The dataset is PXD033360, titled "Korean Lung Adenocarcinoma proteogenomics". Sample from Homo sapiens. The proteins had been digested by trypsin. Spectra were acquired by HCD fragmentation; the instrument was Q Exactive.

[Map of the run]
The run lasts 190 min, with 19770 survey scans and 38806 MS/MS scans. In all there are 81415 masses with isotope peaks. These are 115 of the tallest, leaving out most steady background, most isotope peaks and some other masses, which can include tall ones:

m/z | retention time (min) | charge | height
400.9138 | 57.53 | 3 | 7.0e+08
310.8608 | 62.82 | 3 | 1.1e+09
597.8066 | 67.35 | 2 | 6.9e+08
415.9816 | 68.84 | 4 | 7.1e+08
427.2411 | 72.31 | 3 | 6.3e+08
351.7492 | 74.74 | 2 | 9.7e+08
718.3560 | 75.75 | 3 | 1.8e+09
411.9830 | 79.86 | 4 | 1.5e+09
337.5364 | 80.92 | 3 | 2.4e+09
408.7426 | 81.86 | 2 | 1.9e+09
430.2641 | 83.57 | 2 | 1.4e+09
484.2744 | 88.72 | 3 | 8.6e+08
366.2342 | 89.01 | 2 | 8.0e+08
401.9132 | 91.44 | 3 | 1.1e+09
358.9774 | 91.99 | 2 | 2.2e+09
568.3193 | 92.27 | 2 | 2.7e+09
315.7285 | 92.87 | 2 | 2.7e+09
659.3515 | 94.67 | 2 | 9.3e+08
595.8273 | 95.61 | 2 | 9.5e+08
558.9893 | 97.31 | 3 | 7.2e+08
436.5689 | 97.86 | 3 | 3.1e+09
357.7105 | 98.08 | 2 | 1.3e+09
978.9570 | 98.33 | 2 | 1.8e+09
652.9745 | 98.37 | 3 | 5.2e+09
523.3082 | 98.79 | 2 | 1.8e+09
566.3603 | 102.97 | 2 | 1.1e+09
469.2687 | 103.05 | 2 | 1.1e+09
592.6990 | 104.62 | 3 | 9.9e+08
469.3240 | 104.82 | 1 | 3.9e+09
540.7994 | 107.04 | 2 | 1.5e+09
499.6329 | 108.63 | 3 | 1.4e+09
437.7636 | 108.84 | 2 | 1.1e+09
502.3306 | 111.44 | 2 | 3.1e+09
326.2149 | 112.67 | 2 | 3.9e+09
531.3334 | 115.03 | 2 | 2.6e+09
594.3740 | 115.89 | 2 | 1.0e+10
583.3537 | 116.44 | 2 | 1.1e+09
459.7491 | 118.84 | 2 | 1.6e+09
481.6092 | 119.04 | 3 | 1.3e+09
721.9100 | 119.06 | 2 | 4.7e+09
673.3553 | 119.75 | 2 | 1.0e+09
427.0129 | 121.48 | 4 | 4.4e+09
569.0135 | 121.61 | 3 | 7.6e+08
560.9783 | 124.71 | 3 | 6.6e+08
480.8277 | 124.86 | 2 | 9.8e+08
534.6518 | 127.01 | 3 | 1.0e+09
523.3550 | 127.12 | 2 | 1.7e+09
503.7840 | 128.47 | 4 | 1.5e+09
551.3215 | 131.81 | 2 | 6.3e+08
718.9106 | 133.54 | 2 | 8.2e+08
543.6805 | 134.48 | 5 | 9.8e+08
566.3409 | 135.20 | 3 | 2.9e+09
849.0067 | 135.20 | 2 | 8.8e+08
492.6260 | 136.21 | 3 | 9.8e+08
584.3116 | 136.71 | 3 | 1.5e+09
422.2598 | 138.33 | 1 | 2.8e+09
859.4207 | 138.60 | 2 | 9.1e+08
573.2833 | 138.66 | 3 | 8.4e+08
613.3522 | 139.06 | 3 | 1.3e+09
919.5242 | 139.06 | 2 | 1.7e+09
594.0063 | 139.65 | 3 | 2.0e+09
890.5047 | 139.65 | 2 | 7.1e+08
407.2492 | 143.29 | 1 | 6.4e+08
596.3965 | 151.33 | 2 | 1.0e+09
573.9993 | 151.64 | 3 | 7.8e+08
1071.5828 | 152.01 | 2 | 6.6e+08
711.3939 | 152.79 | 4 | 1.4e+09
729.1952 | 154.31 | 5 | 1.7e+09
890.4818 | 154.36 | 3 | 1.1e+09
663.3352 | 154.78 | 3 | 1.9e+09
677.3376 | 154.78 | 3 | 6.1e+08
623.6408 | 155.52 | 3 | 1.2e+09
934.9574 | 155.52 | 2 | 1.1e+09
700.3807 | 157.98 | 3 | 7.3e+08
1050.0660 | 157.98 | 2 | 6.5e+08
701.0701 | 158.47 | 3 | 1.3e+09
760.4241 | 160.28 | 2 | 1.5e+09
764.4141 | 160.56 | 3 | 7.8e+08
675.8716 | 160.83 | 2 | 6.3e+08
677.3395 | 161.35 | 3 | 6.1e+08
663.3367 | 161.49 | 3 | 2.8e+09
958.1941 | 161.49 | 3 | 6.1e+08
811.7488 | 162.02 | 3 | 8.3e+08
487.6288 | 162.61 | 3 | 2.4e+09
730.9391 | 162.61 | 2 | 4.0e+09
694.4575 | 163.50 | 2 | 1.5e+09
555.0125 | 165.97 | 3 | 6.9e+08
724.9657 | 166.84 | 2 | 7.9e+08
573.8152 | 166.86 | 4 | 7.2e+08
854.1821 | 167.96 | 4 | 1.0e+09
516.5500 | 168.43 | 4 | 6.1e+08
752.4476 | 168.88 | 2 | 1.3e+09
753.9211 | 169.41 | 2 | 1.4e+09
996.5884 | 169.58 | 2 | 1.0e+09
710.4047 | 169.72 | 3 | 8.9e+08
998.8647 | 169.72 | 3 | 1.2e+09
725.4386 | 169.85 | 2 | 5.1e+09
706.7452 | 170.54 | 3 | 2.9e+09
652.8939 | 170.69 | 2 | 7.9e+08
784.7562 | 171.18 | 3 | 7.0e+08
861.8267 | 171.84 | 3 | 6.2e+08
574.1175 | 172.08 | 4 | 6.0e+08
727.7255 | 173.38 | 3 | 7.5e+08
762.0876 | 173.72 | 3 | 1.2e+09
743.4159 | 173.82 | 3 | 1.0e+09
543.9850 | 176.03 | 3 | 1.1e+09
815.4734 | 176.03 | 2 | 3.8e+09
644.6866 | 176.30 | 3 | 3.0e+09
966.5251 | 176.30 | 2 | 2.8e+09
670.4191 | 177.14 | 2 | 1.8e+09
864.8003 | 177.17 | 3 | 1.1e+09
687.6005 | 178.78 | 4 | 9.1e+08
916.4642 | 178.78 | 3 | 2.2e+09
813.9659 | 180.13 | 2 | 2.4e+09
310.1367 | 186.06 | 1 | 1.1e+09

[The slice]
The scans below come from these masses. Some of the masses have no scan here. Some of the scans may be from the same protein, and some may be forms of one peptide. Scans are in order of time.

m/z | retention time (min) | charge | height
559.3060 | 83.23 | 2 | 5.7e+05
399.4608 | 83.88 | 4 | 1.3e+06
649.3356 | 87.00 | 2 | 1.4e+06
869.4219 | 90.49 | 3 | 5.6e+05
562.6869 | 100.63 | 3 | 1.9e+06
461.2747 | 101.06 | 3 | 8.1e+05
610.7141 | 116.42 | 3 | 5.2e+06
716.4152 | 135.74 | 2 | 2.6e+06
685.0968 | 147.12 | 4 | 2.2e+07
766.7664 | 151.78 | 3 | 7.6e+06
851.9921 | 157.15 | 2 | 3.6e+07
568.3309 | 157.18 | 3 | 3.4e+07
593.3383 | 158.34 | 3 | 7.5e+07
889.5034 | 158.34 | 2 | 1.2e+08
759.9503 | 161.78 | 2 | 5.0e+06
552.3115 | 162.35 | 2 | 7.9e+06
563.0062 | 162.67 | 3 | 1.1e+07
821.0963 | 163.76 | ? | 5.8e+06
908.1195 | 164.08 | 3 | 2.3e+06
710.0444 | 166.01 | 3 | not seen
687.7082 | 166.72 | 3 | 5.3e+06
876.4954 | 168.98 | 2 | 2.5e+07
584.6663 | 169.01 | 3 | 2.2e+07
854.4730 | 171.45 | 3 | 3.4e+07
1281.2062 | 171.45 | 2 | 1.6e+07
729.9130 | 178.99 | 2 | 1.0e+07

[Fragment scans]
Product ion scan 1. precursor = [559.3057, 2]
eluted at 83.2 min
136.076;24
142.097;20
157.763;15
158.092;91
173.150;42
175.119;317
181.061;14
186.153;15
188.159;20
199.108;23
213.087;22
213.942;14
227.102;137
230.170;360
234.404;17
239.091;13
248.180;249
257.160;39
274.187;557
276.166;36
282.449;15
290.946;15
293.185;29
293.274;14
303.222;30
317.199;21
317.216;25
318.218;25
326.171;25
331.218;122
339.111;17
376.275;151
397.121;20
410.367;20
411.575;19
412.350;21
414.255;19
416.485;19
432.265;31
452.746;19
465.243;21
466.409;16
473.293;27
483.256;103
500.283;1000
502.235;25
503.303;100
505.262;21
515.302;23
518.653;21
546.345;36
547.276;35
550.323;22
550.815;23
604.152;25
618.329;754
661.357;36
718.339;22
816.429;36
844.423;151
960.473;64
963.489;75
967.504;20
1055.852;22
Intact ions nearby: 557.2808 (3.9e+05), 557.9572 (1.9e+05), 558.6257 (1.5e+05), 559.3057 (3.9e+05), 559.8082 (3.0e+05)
Possible peptides:
* (tmt)-TTADPEVR, 0.90
Protein: Protein NYNRIN (NYNRIN, Q9P2P1)
Ions assigned:
- 500.283: y(4)
- 618.329: b(4)
- 274.187: y(2)
- 230.170: whole tag
- 175.119: y(1)
- 844.423: b(6)
- 227.102: int. PE
- 331.218: b(1)
- 483.256: y(4)-NH3
- 503.303: b(3)
- 158.092: y(1)-NH3
- 257.160: y(2)-NH3
- 816.429: a(6)
- 432.265: b(2)
- 303.222: a(1)
- 326.171: int. PEV
- 199.108: int. PE-CO
- 213.087: int. DP
- 414.255: b(2)-H2O

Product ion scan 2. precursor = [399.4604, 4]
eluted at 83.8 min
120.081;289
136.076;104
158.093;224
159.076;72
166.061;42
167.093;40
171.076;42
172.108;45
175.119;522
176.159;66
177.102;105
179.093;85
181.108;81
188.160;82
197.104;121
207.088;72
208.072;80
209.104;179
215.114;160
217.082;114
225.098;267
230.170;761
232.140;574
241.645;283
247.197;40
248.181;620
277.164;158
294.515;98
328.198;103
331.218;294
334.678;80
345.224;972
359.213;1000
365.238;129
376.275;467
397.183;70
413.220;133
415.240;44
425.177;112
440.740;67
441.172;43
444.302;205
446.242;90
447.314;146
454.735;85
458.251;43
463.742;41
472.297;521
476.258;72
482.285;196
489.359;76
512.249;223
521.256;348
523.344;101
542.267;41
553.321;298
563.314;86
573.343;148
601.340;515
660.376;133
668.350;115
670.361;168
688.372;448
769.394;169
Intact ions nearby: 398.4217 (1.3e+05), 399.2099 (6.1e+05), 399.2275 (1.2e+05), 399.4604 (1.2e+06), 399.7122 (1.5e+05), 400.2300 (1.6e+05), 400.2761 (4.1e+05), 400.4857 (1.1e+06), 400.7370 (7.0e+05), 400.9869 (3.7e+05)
Possible peptides:
* (tmt)-ELESHTDAHLGR picked at isotope +1, 0.99
Protein: Calpain-8 (CAPN8, A6NHC0)
Ions assigned:
- 359.213: b(1)
- 345.224: y(3)
- 230.170: whole tag
- 232.140: y(2)
- 175.119: y(1)
- 472.297: b(2)
- 601.340: b(3)
- 688.372: b(4)
- 521.256: b(7)(2+)
- 553.321: y(5)
- 331.218: a(1)
- 241.645: y(4)(2+)
- 225.098: int. SH
- 158.093: y(1)-NH3
- 512.249: b(7)-H2O(2+)
- 444.302: a(2)
- 482.285: y(4)
- 209.104: int. AH
- 769.394: y(7)
- 670.361: b(4)-H2O
- 215.114: y(2)-NH3
- 277.164: y(5)(2+)
- 573.343: a(3)
- 413.220: b(5)(2+)
- 660.376: a(4)
- 197.104: int. SH-CO
- 668.350: y(6)
- 217.082: int. ES
- 425.177: int. HTDA
- 328.198: y(3)-NH3
- 454.735: b(6)-H2O(2+)
- 181.108: int. AH-CO
- 334.678: y(6)(2+)
- 207.088: int. SH-H2O
- 441.172: int. SHTD
- 463.742: b(6)(2+)

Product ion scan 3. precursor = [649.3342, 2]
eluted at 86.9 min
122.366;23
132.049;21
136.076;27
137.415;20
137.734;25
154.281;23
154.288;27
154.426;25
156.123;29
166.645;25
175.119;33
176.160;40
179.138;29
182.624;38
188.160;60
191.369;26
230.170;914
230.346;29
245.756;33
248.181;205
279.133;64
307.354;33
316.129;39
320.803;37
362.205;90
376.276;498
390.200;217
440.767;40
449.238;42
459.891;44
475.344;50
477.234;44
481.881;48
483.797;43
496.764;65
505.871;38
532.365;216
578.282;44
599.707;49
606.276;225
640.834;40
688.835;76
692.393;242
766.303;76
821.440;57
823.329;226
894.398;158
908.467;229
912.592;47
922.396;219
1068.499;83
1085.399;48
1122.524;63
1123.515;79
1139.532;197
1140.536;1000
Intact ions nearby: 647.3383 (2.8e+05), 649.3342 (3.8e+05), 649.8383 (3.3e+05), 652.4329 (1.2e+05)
Possible peptides:
* (tmt)-C(cam)SEC(cam)GVK(tmt), 0.99
Protein: Protein unc-13 homolog B (UNC13B, O14795)
Ions assigned:
- 230.170: whole tag
- 376.276: y(1)
- 692.393: y(4)
- 908.467: y(6)
- 823.329: b(5)
- 606.276: b(3)
- 922.396: b(6)
- 390.200: b(1)
- 532.365: y(3)
- 894.398: a(6)
- 362.205: a(1)
- 766.303: b(4)
- 821.440: y(5)
- 475.344: y(2)
- 477.234: b(2)
- 578.282: a(3)
- 449.238: a(2)

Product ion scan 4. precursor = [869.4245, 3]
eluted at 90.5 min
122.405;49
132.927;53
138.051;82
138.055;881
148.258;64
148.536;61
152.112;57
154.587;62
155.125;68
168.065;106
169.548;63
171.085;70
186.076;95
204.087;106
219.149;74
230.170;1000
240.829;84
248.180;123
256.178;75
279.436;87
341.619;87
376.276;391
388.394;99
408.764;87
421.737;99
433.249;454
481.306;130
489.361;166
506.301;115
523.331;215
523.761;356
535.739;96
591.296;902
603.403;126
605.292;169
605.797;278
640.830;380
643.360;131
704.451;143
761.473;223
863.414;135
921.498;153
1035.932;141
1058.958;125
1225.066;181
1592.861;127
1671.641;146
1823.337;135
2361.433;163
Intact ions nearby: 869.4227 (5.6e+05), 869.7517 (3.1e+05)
Possible peptides:
* (tmt)-HRHPEC(cam)YVC(cam)TDC(cam)GTNLK(tmt) picked at isotope +1, 0.99
Protein: PDZ and LIM domain protein 1 (PDLIM1, O00151)
Ions assigned:
- 230.170: whole tag
- 376.276: y(1)
- 523.761: b(6)(2+)
- 605.797: b(7)(2+) iso1
- 761.473: y(5)
- 523.331: b(2)
- 605.292: b(7)(2+)
- 489.361: y(2)
- 921.498: y(6)
- 704.451: y(4)
- 863.414: parent-NH3(3+)
- 643.360: b(3)-NH3
- 603.403: y(3)
- 1058.958: b(15)(2+)
- 506.301: b(2)-NH3

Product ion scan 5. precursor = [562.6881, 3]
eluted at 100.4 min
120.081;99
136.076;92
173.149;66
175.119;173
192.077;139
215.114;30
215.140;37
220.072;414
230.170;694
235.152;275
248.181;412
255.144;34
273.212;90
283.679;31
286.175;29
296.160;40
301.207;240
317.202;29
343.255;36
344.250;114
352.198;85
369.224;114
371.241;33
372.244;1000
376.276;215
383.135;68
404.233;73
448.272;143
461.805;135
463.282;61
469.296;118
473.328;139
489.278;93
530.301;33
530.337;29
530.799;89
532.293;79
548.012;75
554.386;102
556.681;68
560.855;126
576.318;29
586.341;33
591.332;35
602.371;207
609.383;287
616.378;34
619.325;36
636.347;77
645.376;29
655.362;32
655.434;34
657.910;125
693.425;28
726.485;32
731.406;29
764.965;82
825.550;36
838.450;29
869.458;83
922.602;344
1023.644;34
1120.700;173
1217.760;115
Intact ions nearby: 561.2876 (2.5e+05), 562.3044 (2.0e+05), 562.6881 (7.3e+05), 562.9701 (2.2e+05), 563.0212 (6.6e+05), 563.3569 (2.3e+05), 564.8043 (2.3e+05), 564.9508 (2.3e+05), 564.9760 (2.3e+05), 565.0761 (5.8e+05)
Possible peptides:
* (tmt)-AAPPPTPVK(tmt)PPR, 0.99
Protein: Caveolae-associated protein 3 (CAVIN3, Q969G5)
Ions assigned:
- 372.244: b(2)
- 230.170: whole tag
- 922.602: y(6)
- 609.383: y(9)(2+)
- 301.207: b(1)
- 1120.700: y(8)
- 175.119: y(1)
- 461.805: y(6)(2+)
- 560.855: y(8)(2+)
- 657.910: y(10)(2+)
- 469.296: b(3)
- 1217.760: y(9)
- 369.224: y(3)
- 344.250: a(2)
- 554.386: int. PVK(tmt)
- 273.212: a(1)
- 352.198: y(3)-NH3
- 556.681: parent-H2O(3+)
- 296.160: int. PPT
- 825.550: y(5)
- 1023.644: y(7)
- 255.144: y(2)-NH3
- 655.434: int. TPVK(tmt)
- 726.485: y(4)
- 693.425: y(11)(2+)

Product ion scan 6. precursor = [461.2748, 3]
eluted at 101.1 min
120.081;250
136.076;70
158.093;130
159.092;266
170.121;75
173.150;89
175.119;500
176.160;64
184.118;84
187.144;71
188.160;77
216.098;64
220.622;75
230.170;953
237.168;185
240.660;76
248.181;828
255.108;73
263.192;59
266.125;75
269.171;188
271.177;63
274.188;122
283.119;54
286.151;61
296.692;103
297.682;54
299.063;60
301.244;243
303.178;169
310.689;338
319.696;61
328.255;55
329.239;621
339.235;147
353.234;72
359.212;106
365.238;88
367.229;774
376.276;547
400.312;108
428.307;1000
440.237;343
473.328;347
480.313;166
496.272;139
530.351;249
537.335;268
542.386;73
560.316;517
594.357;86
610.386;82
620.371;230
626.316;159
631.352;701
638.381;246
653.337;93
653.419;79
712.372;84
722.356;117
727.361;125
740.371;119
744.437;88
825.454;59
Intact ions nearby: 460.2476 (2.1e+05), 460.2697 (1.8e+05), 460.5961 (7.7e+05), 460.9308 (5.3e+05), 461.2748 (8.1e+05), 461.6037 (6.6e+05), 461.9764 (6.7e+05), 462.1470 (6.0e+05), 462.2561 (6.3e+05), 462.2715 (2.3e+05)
Possible peptides:
* (tmt)-HLGTLAGSQIR, 0.99
Protein: Aldehyde oxidase (AOX1, Q06278)
Ions assigned:
- 230.170: whole tag
- 367.229: b(1)
- 631.352: y(6)
- 560.316: y(5)
- 175.119: y(1)
- 310.689: b(4)-H2O(2+)
- 537.335: b(3)
- 638.381: b(4)
- 620.371: b(4)-H2O
- 269.171: b(3)(2+)
- 480.313: b(2)
- 339.235: a(1)
- 158.093: y(1)-NH3
- 744.437: y(7)
- 184.118: b(1)(2+)
- 610.386: a(4)
- 240.660: b(2)(2+)
- 216.098: int. AGS
- 271.177: y(2)-NH3
- 319.696: b(4)(2+)

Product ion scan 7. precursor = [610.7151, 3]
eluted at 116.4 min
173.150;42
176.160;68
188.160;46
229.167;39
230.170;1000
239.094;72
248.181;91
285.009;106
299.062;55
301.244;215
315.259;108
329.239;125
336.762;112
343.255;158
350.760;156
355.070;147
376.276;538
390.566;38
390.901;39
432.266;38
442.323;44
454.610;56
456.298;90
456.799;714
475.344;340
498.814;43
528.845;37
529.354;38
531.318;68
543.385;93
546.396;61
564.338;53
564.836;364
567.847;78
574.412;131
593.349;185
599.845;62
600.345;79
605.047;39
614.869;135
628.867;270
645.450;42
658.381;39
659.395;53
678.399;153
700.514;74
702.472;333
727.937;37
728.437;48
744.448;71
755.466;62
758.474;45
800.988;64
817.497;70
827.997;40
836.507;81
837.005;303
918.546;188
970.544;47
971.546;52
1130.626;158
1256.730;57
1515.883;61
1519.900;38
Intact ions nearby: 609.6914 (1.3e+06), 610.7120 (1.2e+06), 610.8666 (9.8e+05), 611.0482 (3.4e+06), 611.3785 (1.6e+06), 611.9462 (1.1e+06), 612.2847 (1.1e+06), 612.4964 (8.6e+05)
Possible peptides:
* (tmt)-IK(tmt)PDTN(deam)GAVVK(tmt), 0.99
Protein: ATP-dependent RNA helicase DDX19B (DDX19B, Q9UMR2)
Ions assigned:
- 230.170: whole tag
- 456.799: b(4)(2+)
- 376.276: y(1)
- 564.836: b(6)(2+)
- 475.344: y(2)
- 702.472: y(5)
- 628.867: b(8)(2+)
- 918.546: y(7)
- 593.349: b(7)(2+)
- 1130.626: y(9)
- 343.255: b(1)
- 350.760: b(2)(2+)
- 678.399: b(9)(2+)
- 574.412: y(3)
- 315.259: a(1)
- 700.514: b(2)
- 744.448: y(10)(2+)
- 817.497: y(6)
- 1256.730: b(8)
- 728.437: b(10)(2+) iso1
- 498.814: b(5)-NH3(2+)
- 645.450: y(4)
- 727.937: b(10)(2+)

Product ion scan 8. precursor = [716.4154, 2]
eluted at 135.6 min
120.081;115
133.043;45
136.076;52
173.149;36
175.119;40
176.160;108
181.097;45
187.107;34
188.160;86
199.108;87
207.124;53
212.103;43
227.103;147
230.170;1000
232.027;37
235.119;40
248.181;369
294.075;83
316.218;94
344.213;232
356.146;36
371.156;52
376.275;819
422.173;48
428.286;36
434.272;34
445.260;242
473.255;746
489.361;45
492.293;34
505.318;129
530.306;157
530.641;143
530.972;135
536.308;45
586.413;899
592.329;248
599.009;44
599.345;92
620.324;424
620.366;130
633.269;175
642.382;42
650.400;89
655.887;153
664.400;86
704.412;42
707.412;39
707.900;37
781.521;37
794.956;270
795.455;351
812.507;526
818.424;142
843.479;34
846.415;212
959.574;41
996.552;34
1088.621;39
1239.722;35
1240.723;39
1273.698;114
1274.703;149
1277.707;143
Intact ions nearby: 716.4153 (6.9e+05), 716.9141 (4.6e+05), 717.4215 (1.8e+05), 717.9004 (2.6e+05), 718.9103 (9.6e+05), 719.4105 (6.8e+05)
Possible peptides:
* (tmt)-NEFPEPIK(tmt), 0.98
Protein: Ras-related protein Rab-7a (RAB7A, P51149)
Ions assigned:
- 230.170: whole tag
- 586.413: y(3)
- 376.275: y(1)
- 473.255: b(2)
- 812.507: y(5)
- 620.324: b(3)
- 592.329: a(3)
- 445.260: a(2)
- 344.213: b(1)
- 846.415: b(5)
- 227.103: int. PE
- 818.424: a(5)
- 120.081: Imm-F
- 316.218: a(1)
- 199.108: int. PE-CO
- 489.361: y(2)
- 959.574: y(6)
- 1088.621: y(7)
- 707.412: parent-H2O(2+)
- 707.900: parent-NH3(2+)

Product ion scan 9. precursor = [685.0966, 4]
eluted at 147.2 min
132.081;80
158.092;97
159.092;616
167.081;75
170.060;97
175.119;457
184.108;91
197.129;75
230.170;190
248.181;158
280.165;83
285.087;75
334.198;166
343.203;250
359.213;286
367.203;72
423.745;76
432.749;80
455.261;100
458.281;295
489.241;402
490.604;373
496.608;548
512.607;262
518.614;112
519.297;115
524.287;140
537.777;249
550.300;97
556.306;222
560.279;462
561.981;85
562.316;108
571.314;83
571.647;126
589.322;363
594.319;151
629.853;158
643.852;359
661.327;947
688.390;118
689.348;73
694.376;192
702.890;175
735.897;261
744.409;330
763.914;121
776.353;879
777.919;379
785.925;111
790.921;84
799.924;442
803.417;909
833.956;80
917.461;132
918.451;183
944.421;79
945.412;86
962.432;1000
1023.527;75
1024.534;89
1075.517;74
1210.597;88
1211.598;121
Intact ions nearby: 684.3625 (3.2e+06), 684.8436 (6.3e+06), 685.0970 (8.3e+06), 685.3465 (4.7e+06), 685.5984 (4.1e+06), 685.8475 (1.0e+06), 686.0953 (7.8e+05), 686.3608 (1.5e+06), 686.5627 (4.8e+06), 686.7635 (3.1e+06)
Possible peptides:
* (tmt)-EVMVDDRLVTM(ox)QIWDTAGQER, 0.90
Protein: Ras-related protein Rab-7a (RAB7A, P51149)
Ions assigned:
- 962.432: y(8)
- 661.327: y(6)
- 803.417: b(5)
- 776.353: y(7)
- 159.092: Imm-W
- 560.279: y(5)
- 175.119: y(1)
- 489.241: y(4)
- 589.322: b(3)
- 643.852: b(9)(2+)
- 458.281: b(2)
- 359.213: b(1)
- 537.777: b(7)(2+)
- 694.376: b(10)(2+)
- 230.170: whole tag
- 918.451: b(6)
- 594.319: b(8)(2+)
- 688.390: b(4)
- 158.092: y(1)-NH3
- 945.412: y(8)-NH3
- 571.314: b(3)-H2O
- 944.421: y(8)-H2O
- 1075.517: y(9)

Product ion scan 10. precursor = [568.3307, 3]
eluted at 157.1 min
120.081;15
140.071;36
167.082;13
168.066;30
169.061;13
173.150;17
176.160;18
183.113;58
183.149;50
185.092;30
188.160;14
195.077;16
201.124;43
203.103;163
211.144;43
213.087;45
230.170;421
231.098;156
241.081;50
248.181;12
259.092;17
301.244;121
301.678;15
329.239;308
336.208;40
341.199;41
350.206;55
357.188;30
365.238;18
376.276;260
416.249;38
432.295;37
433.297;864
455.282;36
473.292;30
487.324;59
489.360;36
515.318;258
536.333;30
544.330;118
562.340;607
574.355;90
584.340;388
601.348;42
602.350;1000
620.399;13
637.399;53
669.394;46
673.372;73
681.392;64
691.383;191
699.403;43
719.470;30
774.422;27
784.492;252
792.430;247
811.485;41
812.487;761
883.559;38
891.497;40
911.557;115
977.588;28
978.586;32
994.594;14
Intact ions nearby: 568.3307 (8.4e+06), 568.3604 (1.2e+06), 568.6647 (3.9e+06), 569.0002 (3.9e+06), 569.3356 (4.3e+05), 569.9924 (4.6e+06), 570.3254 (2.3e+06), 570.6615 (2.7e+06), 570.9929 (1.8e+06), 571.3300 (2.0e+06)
Possible peptides:
* (tmt)-VWSPLVTEEGK(tmt), 0.99
Protein: PDZ and LIM domain protein 1 (PDLIM1, O00151)
Ions assigned:
- 602.350: b(3)
- 433.297: y(2)
- 812.487: b(5)
- 562.340: y(3)
- 230.170: whole tag
- 584.340: b(3)-H2O
- 329.239: b(1)
- 376.276: y(1)
- 515.318: b(2)
- 784.492: a(5)
- 792.430: y(5)
- 691.383: y(4)
- 203.103: int. TE-CO
- 231.098: int. TE
- 301.244: a(1)
- 544.330: y(3)-H2O
- 911.557: b(6)
- 574.355: a(3)
- 673.372: y(4)-H2O
- 681.392: b(4)-H2O
- 487.324: a(2)
- 183.113: int. VT-H2O
- 241.081: int. EE-H2O
- 183.149: int. PL-CO
- 213.087: int. TE-H2O
- 699.403: b(4)
- 211.144: int. PL
- 201.124: int. VT
- 891.497: y(6)
- 883.559: a(6)
- 185.092: int. SP
- 774.422: y(5)-H2O
- 259.092: int. EE
- 994.594: b(7)-H2O
- 167.082: int. SP-H2O

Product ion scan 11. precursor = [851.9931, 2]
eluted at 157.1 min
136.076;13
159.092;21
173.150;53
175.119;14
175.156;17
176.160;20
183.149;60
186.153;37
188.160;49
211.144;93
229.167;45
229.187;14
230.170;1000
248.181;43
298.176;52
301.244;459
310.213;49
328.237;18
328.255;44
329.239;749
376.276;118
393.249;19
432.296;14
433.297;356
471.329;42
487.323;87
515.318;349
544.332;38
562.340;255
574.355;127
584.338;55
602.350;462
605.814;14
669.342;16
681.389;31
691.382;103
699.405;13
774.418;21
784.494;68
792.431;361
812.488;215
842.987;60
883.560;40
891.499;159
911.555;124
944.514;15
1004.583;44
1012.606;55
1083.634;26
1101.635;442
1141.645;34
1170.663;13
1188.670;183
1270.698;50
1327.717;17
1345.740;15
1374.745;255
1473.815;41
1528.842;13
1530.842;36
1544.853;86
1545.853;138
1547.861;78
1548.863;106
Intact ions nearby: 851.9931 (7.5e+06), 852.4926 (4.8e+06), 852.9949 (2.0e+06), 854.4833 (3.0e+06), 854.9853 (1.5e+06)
Same neutral mass as scan 10, in a different charge state and at about the same time. Recurring here: that scan's b(5), b(6), y(1), y(2), y(3), y(4), y(5) and y(6).
Possible peptides:
* (tmt)-VWSPLVTEEGK(tmt), 0.99
Protein: PDZ and LIM domain protein 1 (PDLIM1, O00151)
Ions assigned:
- 230.170: whole tag
- 329.239: b(1)
- 602.350: b(3)
- 301.244: a(1)
- 1101.635: y(8)
- 792.431: y(5)
- 433.297: y(2)
- 515.318: b(2)
- 562.340: y(3)
- 1374.745: y(10)
- 812.488: b(5)
- 1188.670: y(9)
- 891.499: y(6)
- 574.355: a(3)
- 911.555: b(6)
- 376.276: y(1)
- 691.382: y(4)
- 211.144: int. PL
- 487.323: a(2)
- 784.494: a(5)
- 183.149: int. PL-CO
- 842.987: parent-H2O(2+)
- 1012.606: b(7)
- 584.338: b(3)-H2O
- 298.176: int. SPL
- 1270.698: b(9)
- 310.213: int. PLV
- 1004.583: y(7)
- 883.560: a(6)
- 544.332: y(3)-H2O
- 1141.645: b(8)
- 681.389: b(4)-H2O
- 1083.634: y(8)-H2O
- 159.092: Imm-W
- 774.418: y(5)-H2O
- 1327.717: b(10)
- 669.342: int. PLVTEE
- 1170.663: y(9)-H2O
- 699.405: b(4)

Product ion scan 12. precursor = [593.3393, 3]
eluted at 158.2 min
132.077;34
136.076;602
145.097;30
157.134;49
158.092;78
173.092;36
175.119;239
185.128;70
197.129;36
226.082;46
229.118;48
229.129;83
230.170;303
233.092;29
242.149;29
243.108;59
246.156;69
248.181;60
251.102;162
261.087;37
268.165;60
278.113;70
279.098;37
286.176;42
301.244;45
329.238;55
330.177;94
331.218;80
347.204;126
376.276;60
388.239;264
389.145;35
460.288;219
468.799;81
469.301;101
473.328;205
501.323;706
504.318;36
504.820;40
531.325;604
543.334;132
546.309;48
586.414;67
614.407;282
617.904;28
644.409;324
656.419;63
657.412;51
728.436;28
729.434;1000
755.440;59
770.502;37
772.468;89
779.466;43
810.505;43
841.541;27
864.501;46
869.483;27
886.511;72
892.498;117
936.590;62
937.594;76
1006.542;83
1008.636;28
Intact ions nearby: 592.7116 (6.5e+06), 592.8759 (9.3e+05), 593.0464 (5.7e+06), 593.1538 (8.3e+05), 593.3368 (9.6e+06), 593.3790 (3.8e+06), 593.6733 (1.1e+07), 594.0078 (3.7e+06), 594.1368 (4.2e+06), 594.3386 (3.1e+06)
Possible peptides:
* (tmt)-TGLIDYNQLALTAR, 0.99
Protein: Serine hydroxymethyltransferase, mitochondrial (SHMT2, P34897)
Ions assigned:
- 729.434: b(5)
- 501.323: b(3)
- 531.325: y(5)
- 136.076: Imm-Y
- 644.409: y(6)
- 230.170: whole tag
- 614.407: b(4)
- 388.239: b(2)
- 175.119: y(1)
- 460.288: y(4)
- 473.328: a(3)
- 251.102: int. DY-CO
- 347.204: y(3)
- 892.498: b(6)
- 330.177: y(3)-NH3
- 772.468: y(7)
- 229.129: y(2)-NH3
- 1006.542: b(7)
- 331.218: b(1)
- 158.092: y(1)-NH3
- 886.511: y(8)
- 185.128: int. LA
- 278.113: int. YN
- 246.156: y(2)
- 586.414: a(4)
- 268.165: int. ALT-H2O
- 755.440: y(7)-NH3
- 243.108: int. NQ
- 157.134: int. LA-CO
- 229.118: int. ID
- 864.501: a(6)
- 286.176: int. ALT
- 279.098: int. DY
- 173.092: int. TA
- 145.097: int. TA-CO
- 242.149: int. QL
- 869.483: y(8)-NH3

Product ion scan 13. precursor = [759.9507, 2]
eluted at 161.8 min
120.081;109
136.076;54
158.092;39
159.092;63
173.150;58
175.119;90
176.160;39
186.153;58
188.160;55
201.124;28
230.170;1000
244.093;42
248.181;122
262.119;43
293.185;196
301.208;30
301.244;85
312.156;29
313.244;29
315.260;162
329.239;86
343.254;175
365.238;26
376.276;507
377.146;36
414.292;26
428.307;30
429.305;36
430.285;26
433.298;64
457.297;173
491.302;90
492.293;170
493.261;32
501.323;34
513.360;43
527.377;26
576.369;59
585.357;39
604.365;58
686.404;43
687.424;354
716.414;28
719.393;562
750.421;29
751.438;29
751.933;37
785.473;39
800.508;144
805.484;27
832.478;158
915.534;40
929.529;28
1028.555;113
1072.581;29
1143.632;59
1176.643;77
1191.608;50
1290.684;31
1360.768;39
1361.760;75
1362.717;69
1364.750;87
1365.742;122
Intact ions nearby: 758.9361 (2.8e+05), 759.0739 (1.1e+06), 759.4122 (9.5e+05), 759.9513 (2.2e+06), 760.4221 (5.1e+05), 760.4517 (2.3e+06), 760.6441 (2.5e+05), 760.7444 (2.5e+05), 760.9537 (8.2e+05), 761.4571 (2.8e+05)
Possible peptides:
* (tmt)-INFDLPVDK(tmt), 0.99
Protein: ATP-dependent RNA helicase DDX19B (DDX19B, Q9UMR2) (or a close relative)
Ions assigned:
- 230.170: whole tag
- 719.393: b(4)
- 376.276: y(1)
- 687.424: y(4)
- 343.254: b(1)
- 457.297: b(2)
- 315.260: a(1)
- 832.478: b(5)
- 800.508: y(5)
- 120.081: Imm-F
- 491.302: y(2)
- 1176.643: y(8)
- 1143.632: b(8)
- 576.369: a(3)
- 604.365: b(3)
- 262.119: int. NF
- 915.534: y(6)
- 751.933: parent-NH3(2+) iso1
- 377.146: int. NFD
- 429.305: a(2)
- 312.156: int. PVD
- 751.438: parent-NH3(2+)
- 929.529: b(6)

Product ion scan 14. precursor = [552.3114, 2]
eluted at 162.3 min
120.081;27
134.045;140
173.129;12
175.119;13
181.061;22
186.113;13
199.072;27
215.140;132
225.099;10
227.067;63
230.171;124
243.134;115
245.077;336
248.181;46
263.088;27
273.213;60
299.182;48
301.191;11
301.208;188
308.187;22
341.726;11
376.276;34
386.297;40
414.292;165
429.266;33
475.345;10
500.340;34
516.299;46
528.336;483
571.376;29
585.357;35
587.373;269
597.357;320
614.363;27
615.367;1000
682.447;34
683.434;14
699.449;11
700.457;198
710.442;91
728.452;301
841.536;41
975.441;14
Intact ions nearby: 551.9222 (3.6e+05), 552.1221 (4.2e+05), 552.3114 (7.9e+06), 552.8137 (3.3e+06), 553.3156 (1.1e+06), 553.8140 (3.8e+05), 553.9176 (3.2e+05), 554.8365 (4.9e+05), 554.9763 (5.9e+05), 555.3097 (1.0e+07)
Possible peptides:
* (tmt)-ALNSILED, 0.99
Protein: Nucleolar protein 9 (NOP9, Q86U38)
Ions assigned:
- 615.367: b(4)
- 528.336: b(3)
- 245.077: y(2)-H2O
- 597.357: b(4)-H2O
- 728.452: b(5)
- 587.373: a(4)
- 700.457: a(5)
- 301.208: b(1)
- 414.292: b(2)
- 134.045: y(1)
- 215.140: int. LE-CO
- 230.171: whole tag
- 243.134: int. LE
- 710.442: b(5)-H2O
- 273.213: a(1)
- 841.536: b(6)
- 386.297: a(2)
- 500.340: a(3)
- 263.088: y(2)

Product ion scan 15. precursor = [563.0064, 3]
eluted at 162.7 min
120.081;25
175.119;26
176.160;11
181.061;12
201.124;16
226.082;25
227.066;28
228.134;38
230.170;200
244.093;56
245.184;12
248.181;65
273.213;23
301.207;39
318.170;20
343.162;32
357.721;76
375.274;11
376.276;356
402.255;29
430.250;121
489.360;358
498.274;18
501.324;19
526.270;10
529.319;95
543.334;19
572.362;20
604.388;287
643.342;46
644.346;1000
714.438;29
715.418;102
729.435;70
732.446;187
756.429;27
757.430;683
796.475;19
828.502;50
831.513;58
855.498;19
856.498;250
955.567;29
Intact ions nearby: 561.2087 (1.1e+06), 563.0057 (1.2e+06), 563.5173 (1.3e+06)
Possible peptides:
* (tmt)-AEVDLVVQDLK(tmt), 0.99
Protein: Selenocysteine lyase (SCLY, Q96I15)
Ions assigned:
- 644.346: b(4)
- 757.430: b(5)
- 489.360: y(2)
- 376.276: y(1)
- 604.388: y(3)
- 856.498: b(6)
- 230.170: whole tag
- 732.446: y(4)
- 430.250: b(2)
- 715.418: y(4)-NH3
- 529.319: b(3)
- 357.721: y(4)-H2O(2+)
- 729.435: a(5)
- 831.513: y(5)
- 244.093: int. QD
- 828.502: a(6)
- 301.207: b(1)
- 228.134: int. VQ
- 343.162: int. VQD
- 402.255: a(2)
- 714.438: y(4)-H2O
- 955.567: b(7)
- 273.213: a(1)
- 501.324: a(3)
- 245.184: y(2)(2+)

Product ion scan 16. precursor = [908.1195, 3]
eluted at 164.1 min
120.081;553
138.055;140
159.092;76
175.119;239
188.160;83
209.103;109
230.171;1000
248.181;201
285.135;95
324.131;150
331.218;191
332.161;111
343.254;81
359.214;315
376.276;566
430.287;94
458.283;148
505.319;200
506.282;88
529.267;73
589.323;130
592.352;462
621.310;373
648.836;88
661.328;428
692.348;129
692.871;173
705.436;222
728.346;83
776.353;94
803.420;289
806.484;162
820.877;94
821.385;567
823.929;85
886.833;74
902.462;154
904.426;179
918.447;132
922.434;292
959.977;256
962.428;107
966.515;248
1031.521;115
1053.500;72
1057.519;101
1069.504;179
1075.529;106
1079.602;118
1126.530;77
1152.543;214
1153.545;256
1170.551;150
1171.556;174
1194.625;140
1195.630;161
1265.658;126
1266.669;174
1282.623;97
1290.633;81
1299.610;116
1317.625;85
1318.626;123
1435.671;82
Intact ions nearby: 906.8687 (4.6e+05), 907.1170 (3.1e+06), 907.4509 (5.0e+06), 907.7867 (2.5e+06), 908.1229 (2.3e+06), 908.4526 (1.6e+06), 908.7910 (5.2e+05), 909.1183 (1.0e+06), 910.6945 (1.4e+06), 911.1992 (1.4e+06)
Possible peptides:
* (tmt)-EVMVDDRLVTMQIWDTAGQER picked at isotope +1, 0.90
Protein: Ras-related protein Rab-7a (RAB7A, P51149)
Ions assigned:
- 230.171: whole tag
- 661.328: y(6)
- 359.214: b(1)
- 803.420: b(5)
- 959.977: y(16)(2+)
- 175.119: y(1)
- 331.218: a(1)
- 902.462: y(15)(2+)
- 458.283: b(2)
- 918.447: b(6)
- 589.323: b(3)
- 962.428: y(8)
- 1075.529: y(9)
- 1057.519: b(7)-NH3
- 430.287: a(2)
- 776.353: y(7)
- 823.929: b(12)(2+)
- 1435.671: y(12)
- 159.092: Imm-W
- 529.267: b(7)-NH3(2+)

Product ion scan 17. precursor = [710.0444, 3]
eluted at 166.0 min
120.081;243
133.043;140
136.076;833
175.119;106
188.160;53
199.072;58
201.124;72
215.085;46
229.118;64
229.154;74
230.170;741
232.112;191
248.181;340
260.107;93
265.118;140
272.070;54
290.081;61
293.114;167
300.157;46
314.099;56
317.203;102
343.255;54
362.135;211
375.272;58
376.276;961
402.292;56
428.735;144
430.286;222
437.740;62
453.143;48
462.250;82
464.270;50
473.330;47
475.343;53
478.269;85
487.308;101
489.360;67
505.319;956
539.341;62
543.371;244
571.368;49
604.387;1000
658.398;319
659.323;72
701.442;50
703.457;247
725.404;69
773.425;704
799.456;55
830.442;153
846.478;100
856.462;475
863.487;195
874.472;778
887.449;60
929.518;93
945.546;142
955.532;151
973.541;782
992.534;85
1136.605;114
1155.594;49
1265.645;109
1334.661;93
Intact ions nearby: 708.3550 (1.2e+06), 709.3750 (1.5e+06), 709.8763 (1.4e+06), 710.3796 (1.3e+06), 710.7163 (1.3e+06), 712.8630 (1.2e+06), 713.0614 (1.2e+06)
Possible peptides:
* (tmt)-SLLDDTVYEC(cam)VVEK(tmt), 0.99
Protein: Protein 4.1 (EPB41, P11171)
Ions assigned:
- 604.387: y(3)
- 376.276: y(1)
- 505.319: y(2)
- 136.076: Imm-Y
- 973.541: b(7)
- 874.472: b(6)
- 230.170: whole tag
- 773.425: b(5)
- 856.462: b(6)-H2O
- 658.398: b(4)
- 703.457: y(4)
- 543.371: b(3)
- 430.286: b(2)
- 863.487: y(5)
- 232.112: int. C(cam)V-CO
- 293.114: int. YE
- 955.532: b(7)-H2O
- 945.546: a(7)
- 265.118: int. YE-CO
- 133.043: Imm-C(cam)
- 1136.605: b(8)
- 1265.645: b(9)
- 317.203: b(1)
- 487.308: y(2)-H2O
- 846.478: a(6)
- 260.107: int. C(cam)V
- 992.534: y(6)
- 201.124: int. TV
- 229.118: int. LD
- 290.081: int. EC(cam)
- 402.292: a(2)
- 272.070: int. EC(cam)-H2O
- 1155.594: y(7)
- 453.143: int. YEC(cam)

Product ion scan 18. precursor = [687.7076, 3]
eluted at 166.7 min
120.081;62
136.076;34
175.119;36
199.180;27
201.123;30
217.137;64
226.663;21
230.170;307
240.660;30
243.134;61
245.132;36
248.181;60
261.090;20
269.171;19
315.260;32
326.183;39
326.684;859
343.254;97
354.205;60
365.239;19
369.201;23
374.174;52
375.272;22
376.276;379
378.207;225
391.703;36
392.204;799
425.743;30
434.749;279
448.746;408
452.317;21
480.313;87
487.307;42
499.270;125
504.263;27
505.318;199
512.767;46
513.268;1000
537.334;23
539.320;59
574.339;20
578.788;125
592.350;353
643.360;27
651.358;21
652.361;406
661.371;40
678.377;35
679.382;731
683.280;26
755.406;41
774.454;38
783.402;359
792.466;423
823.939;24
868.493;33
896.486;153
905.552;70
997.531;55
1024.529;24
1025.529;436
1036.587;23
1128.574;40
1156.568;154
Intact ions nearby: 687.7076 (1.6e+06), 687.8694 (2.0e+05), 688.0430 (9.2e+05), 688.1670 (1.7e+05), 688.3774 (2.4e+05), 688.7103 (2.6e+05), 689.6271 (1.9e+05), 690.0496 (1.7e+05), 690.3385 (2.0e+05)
Possible peptides:
* (tmt)-LHGDMLEMILSSEK(tmt), 0.99
Protein: Serine/threonine-protein kinase D1 (PRKD1, Q15139) (or a close relative)
Ions assigned:
- 513.268: b(7)(2+)
- 326.684: b(4)(2+)
- 392.204: b(5)(2+)
- 679.382: y(4)
- 1025.529: b(7)
- 792.466: y(5)
- 448.746: b(6)(2+)
- 652.361: b(4)
- 376.276: y(1)
- 783.402: b(5)
- 592.350: y(3)
- 230.170: whole tag
- 505.318: y(2)
- 1156.568: b(8)
- 896.486: b(6)
- 578.788: b(8)(2+)
- 343.254: b(1)
- 480.313: b(2)
- 905.552: y(6)
- 217.137: int. ML-CO
- 243.134: int. LE
- 997.531: a(7)
- 374.174: int. MLE
- 487.307: y(2)-H2O
- 755.406: a(5)
- 661.371: y(4)-H2O
- 1128.574: a(8)
- 774.454: y(5)-H2O
- 245.132: int. ML
- 868.493: a(6)
- 315.260: a(1)
- 201.123: int. LS
- 240.660: b(2)(2+)
- 504.263: b(7)-H2O(2+)
- 1036.587: y(7)
- 537.334: b(3)
- 452.317: a(2)
- 261.090: int. EM
- 574.339: y(3)-H2O
- 269.171: b(3)(2+)

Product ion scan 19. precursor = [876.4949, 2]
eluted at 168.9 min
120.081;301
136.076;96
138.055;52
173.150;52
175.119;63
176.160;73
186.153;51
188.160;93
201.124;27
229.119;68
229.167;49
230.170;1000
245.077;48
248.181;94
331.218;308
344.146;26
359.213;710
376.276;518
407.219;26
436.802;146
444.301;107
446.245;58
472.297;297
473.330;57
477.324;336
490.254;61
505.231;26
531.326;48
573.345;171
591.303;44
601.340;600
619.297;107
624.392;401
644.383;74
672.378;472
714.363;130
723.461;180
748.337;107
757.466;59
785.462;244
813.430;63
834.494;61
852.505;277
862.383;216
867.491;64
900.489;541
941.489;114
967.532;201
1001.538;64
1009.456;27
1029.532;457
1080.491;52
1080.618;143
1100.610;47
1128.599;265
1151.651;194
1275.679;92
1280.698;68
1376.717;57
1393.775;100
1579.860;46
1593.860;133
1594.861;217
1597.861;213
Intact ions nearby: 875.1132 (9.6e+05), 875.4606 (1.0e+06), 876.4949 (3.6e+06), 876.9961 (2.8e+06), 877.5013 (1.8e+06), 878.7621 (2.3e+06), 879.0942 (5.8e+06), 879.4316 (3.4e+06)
Possible peptides:
* (tmt)-ELEALDEVFTK(tmt), 0.99
Protein: Neudesin (NENF, Q9UMX5)
Ions assigned:
- 230.170: whole tag
- 359.213: b(1)
- 601.340: b(3)
- 900.489: b(6)
- 376.276: y(1)
- 672.378: b(4)
- 1029.532: b(7)
- 624.392: y(3)
- 477.324: y(2)
- 331.218: a(1)
- 120.081: Imm-F
- 472.297: b(2)
- 852.505: y(5)
- 1128.599: b(8)
- 785.462: b(5)
- 967.532: y(6)
- 1151.651: y(8)
- 723.461: y(4)
- 573.345: a(3)
- 1080.618: y(7)
- 444.301: a(2)
- 1393.775: y(10)
- 1275.679: b(9)
- 644.383: a(4)
- 229.119: int. LD
- 1280.698: y(9)
- 1001.538: a(7)
- 867.491: parent-H2O(2+)
- 834.494: y(5)-H2O
- 757.466: a(5)
- 1376.717: b(10)
- 245.077: int. DE
- 1100.610: a(8)
- 201.124: int. LD-CO
- 344.146: int. DEV

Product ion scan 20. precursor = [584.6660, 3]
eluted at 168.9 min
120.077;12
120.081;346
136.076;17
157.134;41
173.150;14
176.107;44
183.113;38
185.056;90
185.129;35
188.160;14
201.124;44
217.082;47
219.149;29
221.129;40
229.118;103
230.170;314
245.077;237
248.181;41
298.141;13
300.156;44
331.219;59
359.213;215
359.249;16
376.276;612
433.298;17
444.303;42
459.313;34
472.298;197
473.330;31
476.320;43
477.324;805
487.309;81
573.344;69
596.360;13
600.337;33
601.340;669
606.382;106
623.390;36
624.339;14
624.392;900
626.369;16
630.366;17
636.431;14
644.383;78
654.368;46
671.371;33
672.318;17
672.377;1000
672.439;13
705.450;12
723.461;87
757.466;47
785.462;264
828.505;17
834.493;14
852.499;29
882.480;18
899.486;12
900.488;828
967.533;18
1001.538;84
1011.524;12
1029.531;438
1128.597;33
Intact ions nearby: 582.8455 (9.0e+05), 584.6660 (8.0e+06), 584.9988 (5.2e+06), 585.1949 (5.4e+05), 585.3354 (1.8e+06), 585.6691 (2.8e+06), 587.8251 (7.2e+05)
Same neutral mass as scan 19, at another charge and at about the same time. Shared peaks include scan 19's b(7), b(8), y(1), y(2), y(3), y(4), y(5) and y(6).
Possible peptides:
* (tmt)-ELEALDEVFTK(tmt), 0.99
Protein: Neudesin (NENF, Q9UMX5)
Ions assigned:
- 672.377: b(4)
- 624.392: y(3)
- 900.488: b(6)
- 477.324: y(2)
- 601.340: b(3)
- 376.276: y(1)
- 1029.531: b(7)
- 120.081: Imm-F
- 230.170: whole tag
- 785.462: b(5)
- 245.077: int. DE
- 359.213: b(1)
- 472.298: b(2)
- 606.382: y(3)-H2O
- 229.118: int. LD
- 723.461: y(4)
- 1001.538: a(7)
- 644.383: a(4)
- 573.344: a(3)
- 331.219: a(1)
- 217.082: int. DE-CO
- 757.466: a(5)
- 654.368: b(4)-H2O
- 201.124: int. LD-CO
- 300.156: int. ALD
- 444.303: a(2)
- 157.134: int. AL-CO
- 185.129: int. AL
- 459.313: y(2)-H2O
- 1128.597: b(8)
- 852.499: y(5)
- 882.480: b(6)-H2O
- 967.533: y(6)
- 359.249: y(1)-NH3
- 834.493: y(5)-H2O
- 1011.524: b(7)-H2O
- 705.450: y(4)-H2O

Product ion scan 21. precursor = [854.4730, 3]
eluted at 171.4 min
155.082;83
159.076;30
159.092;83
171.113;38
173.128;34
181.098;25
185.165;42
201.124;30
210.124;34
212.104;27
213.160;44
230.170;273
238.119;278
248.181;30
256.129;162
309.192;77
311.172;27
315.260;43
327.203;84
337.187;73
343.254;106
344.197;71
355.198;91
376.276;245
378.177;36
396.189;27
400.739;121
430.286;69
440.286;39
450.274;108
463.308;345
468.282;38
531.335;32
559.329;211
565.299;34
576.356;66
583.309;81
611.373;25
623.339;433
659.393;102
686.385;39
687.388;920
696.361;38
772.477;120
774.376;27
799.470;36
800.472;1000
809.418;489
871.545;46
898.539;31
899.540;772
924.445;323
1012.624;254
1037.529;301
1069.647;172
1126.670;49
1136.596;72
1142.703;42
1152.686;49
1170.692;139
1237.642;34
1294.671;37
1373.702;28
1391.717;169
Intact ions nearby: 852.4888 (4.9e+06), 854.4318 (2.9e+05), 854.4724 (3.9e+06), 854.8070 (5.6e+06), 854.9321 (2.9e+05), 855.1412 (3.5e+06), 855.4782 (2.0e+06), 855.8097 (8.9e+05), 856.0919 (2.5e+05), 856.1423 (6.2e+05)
Possible peptides:
* (tmt)-ISEQIVIGTPGTVLDWC(cam)SK(tmt), 0.99
Protein: ATP-dependent RNA helicase DDX19B (DDX19B, Q9UMR2) (or a close relative)
Ions assigned:
- 800.472: b(5)
- 687.388: b(4)
- 899.540: b(6)
- 809.418: y(4)
- 623.339: y(3)
- 463.308: y(2)
- 924.445: y(5)
- 1037.529: y(6)
- 238.119: int. GTP-H2O
- 230.170: whole tag
- 1012.624: b(7)
- 376.276: y(1)
- 559.329: b(3)
- 1069.647: b(8)
- 1391.717: y(10)
- 256.129: int. GTP
- 1170.692: b(9)
- 772.477: a(5)
- 343.254: b(1)
- 659.393: a(4)
- 355.198: int. PGTV
- 159.092: Imm-W
- 155.082: int. PG
- 583.309: int. PGTVLD
- 1136.596: y(7)
- 430.286: b(2)
- 1152.686: b(9)-H2O
- 871.545: a(6)
- 213.160: int. IV
- 315.260: a(1)
- 1142.703: a(9)
- 185.165: int. IV-CO
- 696.361: y(10)(2+)
- 171.113: int. IG
- 468.282: int. PGTVL
- 1294.671: y(9)
- 1237.642: y(8)
- 173.128: int. TV-CO
- 531.335: a(3)
- 159.076: int. GT
- 201.124: int. TV
- 1373.702: y(10)-H2O

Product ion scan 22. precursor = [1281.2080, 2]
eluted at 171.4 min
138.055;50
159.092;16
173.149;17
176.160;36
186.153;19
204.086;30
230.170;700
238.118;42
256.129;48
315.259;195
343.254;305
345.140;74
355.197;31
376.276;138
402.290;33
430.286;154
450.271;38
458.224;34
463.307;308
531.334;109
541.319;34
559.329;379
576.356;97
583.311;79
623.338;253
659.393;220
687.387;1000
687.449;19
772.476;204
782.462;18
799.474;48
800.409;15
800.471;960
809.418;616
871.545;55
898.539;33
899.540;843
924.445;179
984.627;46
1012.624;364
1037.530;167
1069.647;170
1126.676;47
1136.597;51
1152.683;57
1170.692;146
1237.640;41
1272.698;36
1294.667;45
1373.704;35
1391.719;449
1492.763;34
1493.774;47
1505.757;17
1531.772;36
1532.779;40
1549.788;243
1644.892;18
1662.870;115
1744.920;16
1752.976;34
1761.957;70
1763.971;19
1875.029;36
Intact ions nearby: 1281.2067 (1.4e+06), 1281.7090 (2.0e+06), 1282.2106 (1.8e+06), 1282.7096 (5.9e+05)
The same neutral mass as scan 21, at another charge and at about the same time. Recurring here: that scan's y(3), y(4), y(5), y(6), y(7), y(8), y(9) and y(10).
Possible peptides:
* (tmt)-ISEQIVIGTPGTVLDWC(cam)SK(tmt), 0.99
Protein: ATP-dependent RNA helicase DDX19B (DDX19B, Q9UMR2) (or a close relative)
Ions assigned:
- 687.387: b(4)
- 800.471: b(5)
- 899.540: b(6)
- 230.170: whole tag
- 809.418: y(4)
- 1391.719: y(10)
- 559.329: b(3)
- 1012.624: b(7)
- 463.307: y(2)
- 343.254: b(1)
- 623.338: y(3)
- 1549.788: y(12)
- 659.393: a(4)
- 772.476: a(5)
- 315.259: a(1)
- 924.445: y(5)
- 1069.647: b(8)
- 1037.530: y(6)
- 430.286: b(2)
- 1170.692: b(9)
- 376.276: y(1)
- 1662.870: y(13)
- 531.334: a(3)
- 583.311: int. PGTVLD
- 345.140: int. SEQ
- 1152.683: b(9)-H2O
- 871.545: a(6)
- 1136.597: y(7)
- 256.129: int. GTP
- 1493.774: y(11) iso1
- 984.627: a(7)
- 1294.667: y(9)
- 238.118: int. GTP-H2O
- 1237.640: y(8)
- 1532.779: y(12)-H2O iso1
- 1875.029: y(15)
- 1272.698: parent-NH3(2+)
- 1531.772: y(12)-H2O
- 1373.704: y(10)-H2O
- 458.224: int. SEQI
- 1492.763: y(11)
- 541.319: b(3)-H2O
- 402.290: a(2)
- 355.197: int. PGTV
- 782.462: b(5)-H2O
- 159.092: Imm-W
- 1744.920: y(14)-NH3

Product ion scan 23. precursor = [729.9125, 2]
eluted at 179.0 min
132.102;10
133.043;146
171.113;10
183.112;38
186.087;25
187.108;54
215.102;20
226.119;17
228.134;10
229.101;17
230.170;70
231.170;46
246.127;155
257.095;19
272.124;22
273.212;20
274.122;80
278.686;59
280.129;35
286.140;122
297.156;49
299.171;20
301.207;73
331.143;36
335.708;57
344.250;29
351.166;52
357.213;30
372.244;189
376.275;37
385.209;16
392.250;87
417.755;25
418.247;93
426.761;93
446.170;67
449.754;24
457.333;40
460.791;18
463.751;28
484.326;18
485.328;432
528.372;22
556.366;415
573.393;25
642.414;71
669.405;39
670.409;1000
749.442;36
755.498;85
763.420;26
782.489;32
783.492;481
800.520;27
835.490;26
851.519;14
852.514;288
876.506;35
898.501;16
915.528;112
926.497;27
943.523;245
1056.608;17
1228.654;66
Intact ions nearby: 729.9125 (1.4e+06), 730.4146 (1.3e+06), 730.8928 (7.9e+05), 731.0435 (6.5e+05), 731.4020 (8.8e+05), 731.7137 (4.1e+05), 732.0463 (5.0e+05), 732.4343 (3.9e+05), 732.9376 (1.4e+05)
Possible peptides:
* (tmt)-AALANLC(cam)IGDVI, 0.99
Protein: PDZ and LIM domain protein 1 (PDLIM1, O00151)
Ions assigned:
- 670.409: b(5)
- 783.492: b(6)
- 485.328: b(3)
- 556.366: b(4)
- 943.523: b(7)
- 372.244: b(2)
- 246.127: int. LC(cam)-CO
- 133.043: Imm-C(cam)
- 286.140: int. IGD
- 915.528: a(7)
- 755.498: a(6)
- 274.122: int. LC(cam)
- 301.207: b(1)
- 642.414: a(5)
- 230.170: whole tag
- 446.170: int. C(cam)IGD
- 1228.654: b(10)
- 187.108: int. DV-CO
- 231.170: y(2)
- 457.333: a(3)
- 331.143: int. C(cam)IG
- 344.250: a(2)
- 926.497: b(7)-NH3
- 186.087: int. AN
- 272.124: int. GDV
- 528.372: a(4)
- 215.102: int. DV
- 299.171: int. LAN
- 273.212: a(1)
- 1056.608: b(8)
- 385.209: y(4)-H2O
- 228.134: int. NL
- 132.102: y(1)
- 171.113: int. IG

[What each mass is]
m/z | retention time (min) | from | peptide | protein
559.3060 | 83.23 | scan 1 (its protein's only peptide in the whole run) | (tmt)-TTADPEVR | NYNRIN (rests on one peptide)
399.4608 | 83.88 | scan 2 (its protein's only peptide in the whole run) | (tmt)-ELESHTDAHLGR picked at isotope +1 | CAPN8 (rests on one peptide)
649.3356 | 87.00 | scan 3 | (tmt)-C(cam)SEC(cam)GVK(tmt) | UNC13B
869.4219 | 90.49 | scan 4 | (tmt)-HRHPEC(cam)YVC(cam)TDC(cam)GTNLK(tmt) picked at isotope +1 | PDLIM1
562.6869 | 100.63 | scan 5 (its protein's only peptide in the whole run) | (tmt)-AAPPPTPVK(tmt)PPR | CAVIN3 (rests on one peptide)
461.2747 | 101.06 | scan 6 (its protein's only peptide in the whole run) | (tmt)-HLGTLAGSQIR | AOX1 (rests on one peptide)
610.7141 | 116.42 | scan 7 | (tmt)-IK(tmt)PDTN(deam)GAVVK(tmt) | DDX19B
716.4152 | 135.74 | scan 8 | (tmt)-NEFPEPIK(tmt) | RAB7A
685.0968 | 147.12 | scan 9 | (tmt)-EVMVDDRLVTM(ox)QIWDTAGQER | RAB7A
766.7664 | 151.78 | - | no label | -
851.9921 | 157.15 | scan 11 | (tmt)-VWSPLVTEEGK(tmt) | PDLIM1
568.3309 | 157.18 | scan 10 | (tmt)-VWSPLVTEEGK(tmt) | PDLIM1
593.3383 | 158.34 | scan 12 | (tmt)-TGLIDYNQLALTAR | SHMT2
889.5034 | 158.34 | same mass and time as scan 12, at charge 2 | (tmt)-TGLIDYNQLALTAR | SHMT2
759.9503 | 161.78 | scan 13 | (tmt)-INFDLPVDK(tmt) | DDX19B (or a close relative)
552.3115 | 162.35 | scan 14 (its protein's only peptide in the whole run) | (tmt)-ALNSILED | NOP9 (rests on one peptide)
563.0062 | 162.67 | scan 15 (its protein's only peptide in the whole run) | (tmt)-AEVDLVVQDLK(tmt) | SCLY (rests on one peptide)
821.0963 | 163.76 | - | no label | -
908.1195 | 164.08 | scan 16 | (tmt)-EVMVDDRLVTMQIWDTAGQER picked at isotope +1 | RAB7A
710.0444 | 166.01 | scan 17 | (tmt)-SLLDDTVYEC(cam)VVEK(tmt) | EPB41
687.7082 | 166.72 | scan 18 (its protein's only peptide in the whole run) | (tmt)-LHGDMLEMILSSEK(tmt) | PRKD1 (or a close relative) (rests on one peptide)
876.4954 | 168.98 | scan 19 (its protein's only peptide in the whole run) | (tmt)-ELEALDEVFTK(tmt) | NENF (rests on one peptide)
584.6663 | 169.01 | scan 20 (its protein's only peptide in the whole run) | (tmt)-ELEALDEVFTK(tmt) | NENF (rests on one peptide)
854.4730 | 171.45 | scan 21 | (tmt)-ISEQIVIGTPGTVLDWC(cam)SK(tmt) | DDX19B (or a close relative)
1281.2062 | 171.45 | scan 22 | (tmt)-ISEQIVIGTPGTVLDWC(cam)SK(tmt) | DDX19B (or a close relative)
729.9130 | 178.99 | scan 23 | (tmt)-AALANLC(cam)IGDVI | PDLIM1

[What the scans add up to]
- Scans 4, 10, 11 and 23: 3 peptides of PDZ and LIM domain protein 1 (PDLIM1, O00151). These scans cover residues 39-50, 88-98 and 278-294 of its 329 residues.
- Scans 7, 13, 21 and 22: 3 peptides of ATP-dependent RNA helicase DDX19B (DDX19B, Q9UMR2). These scans cover residues 30-40, 209-227 and 406-414 of its 479 residues. 2 of the peptides could also come from a close relative.
- Scans 8, 9 and 16: 2 peptides of Ras-related protein Rab-7a (RAB7A, P51149). These scans cover residues 49-69 and 184-191 of its 207 residues.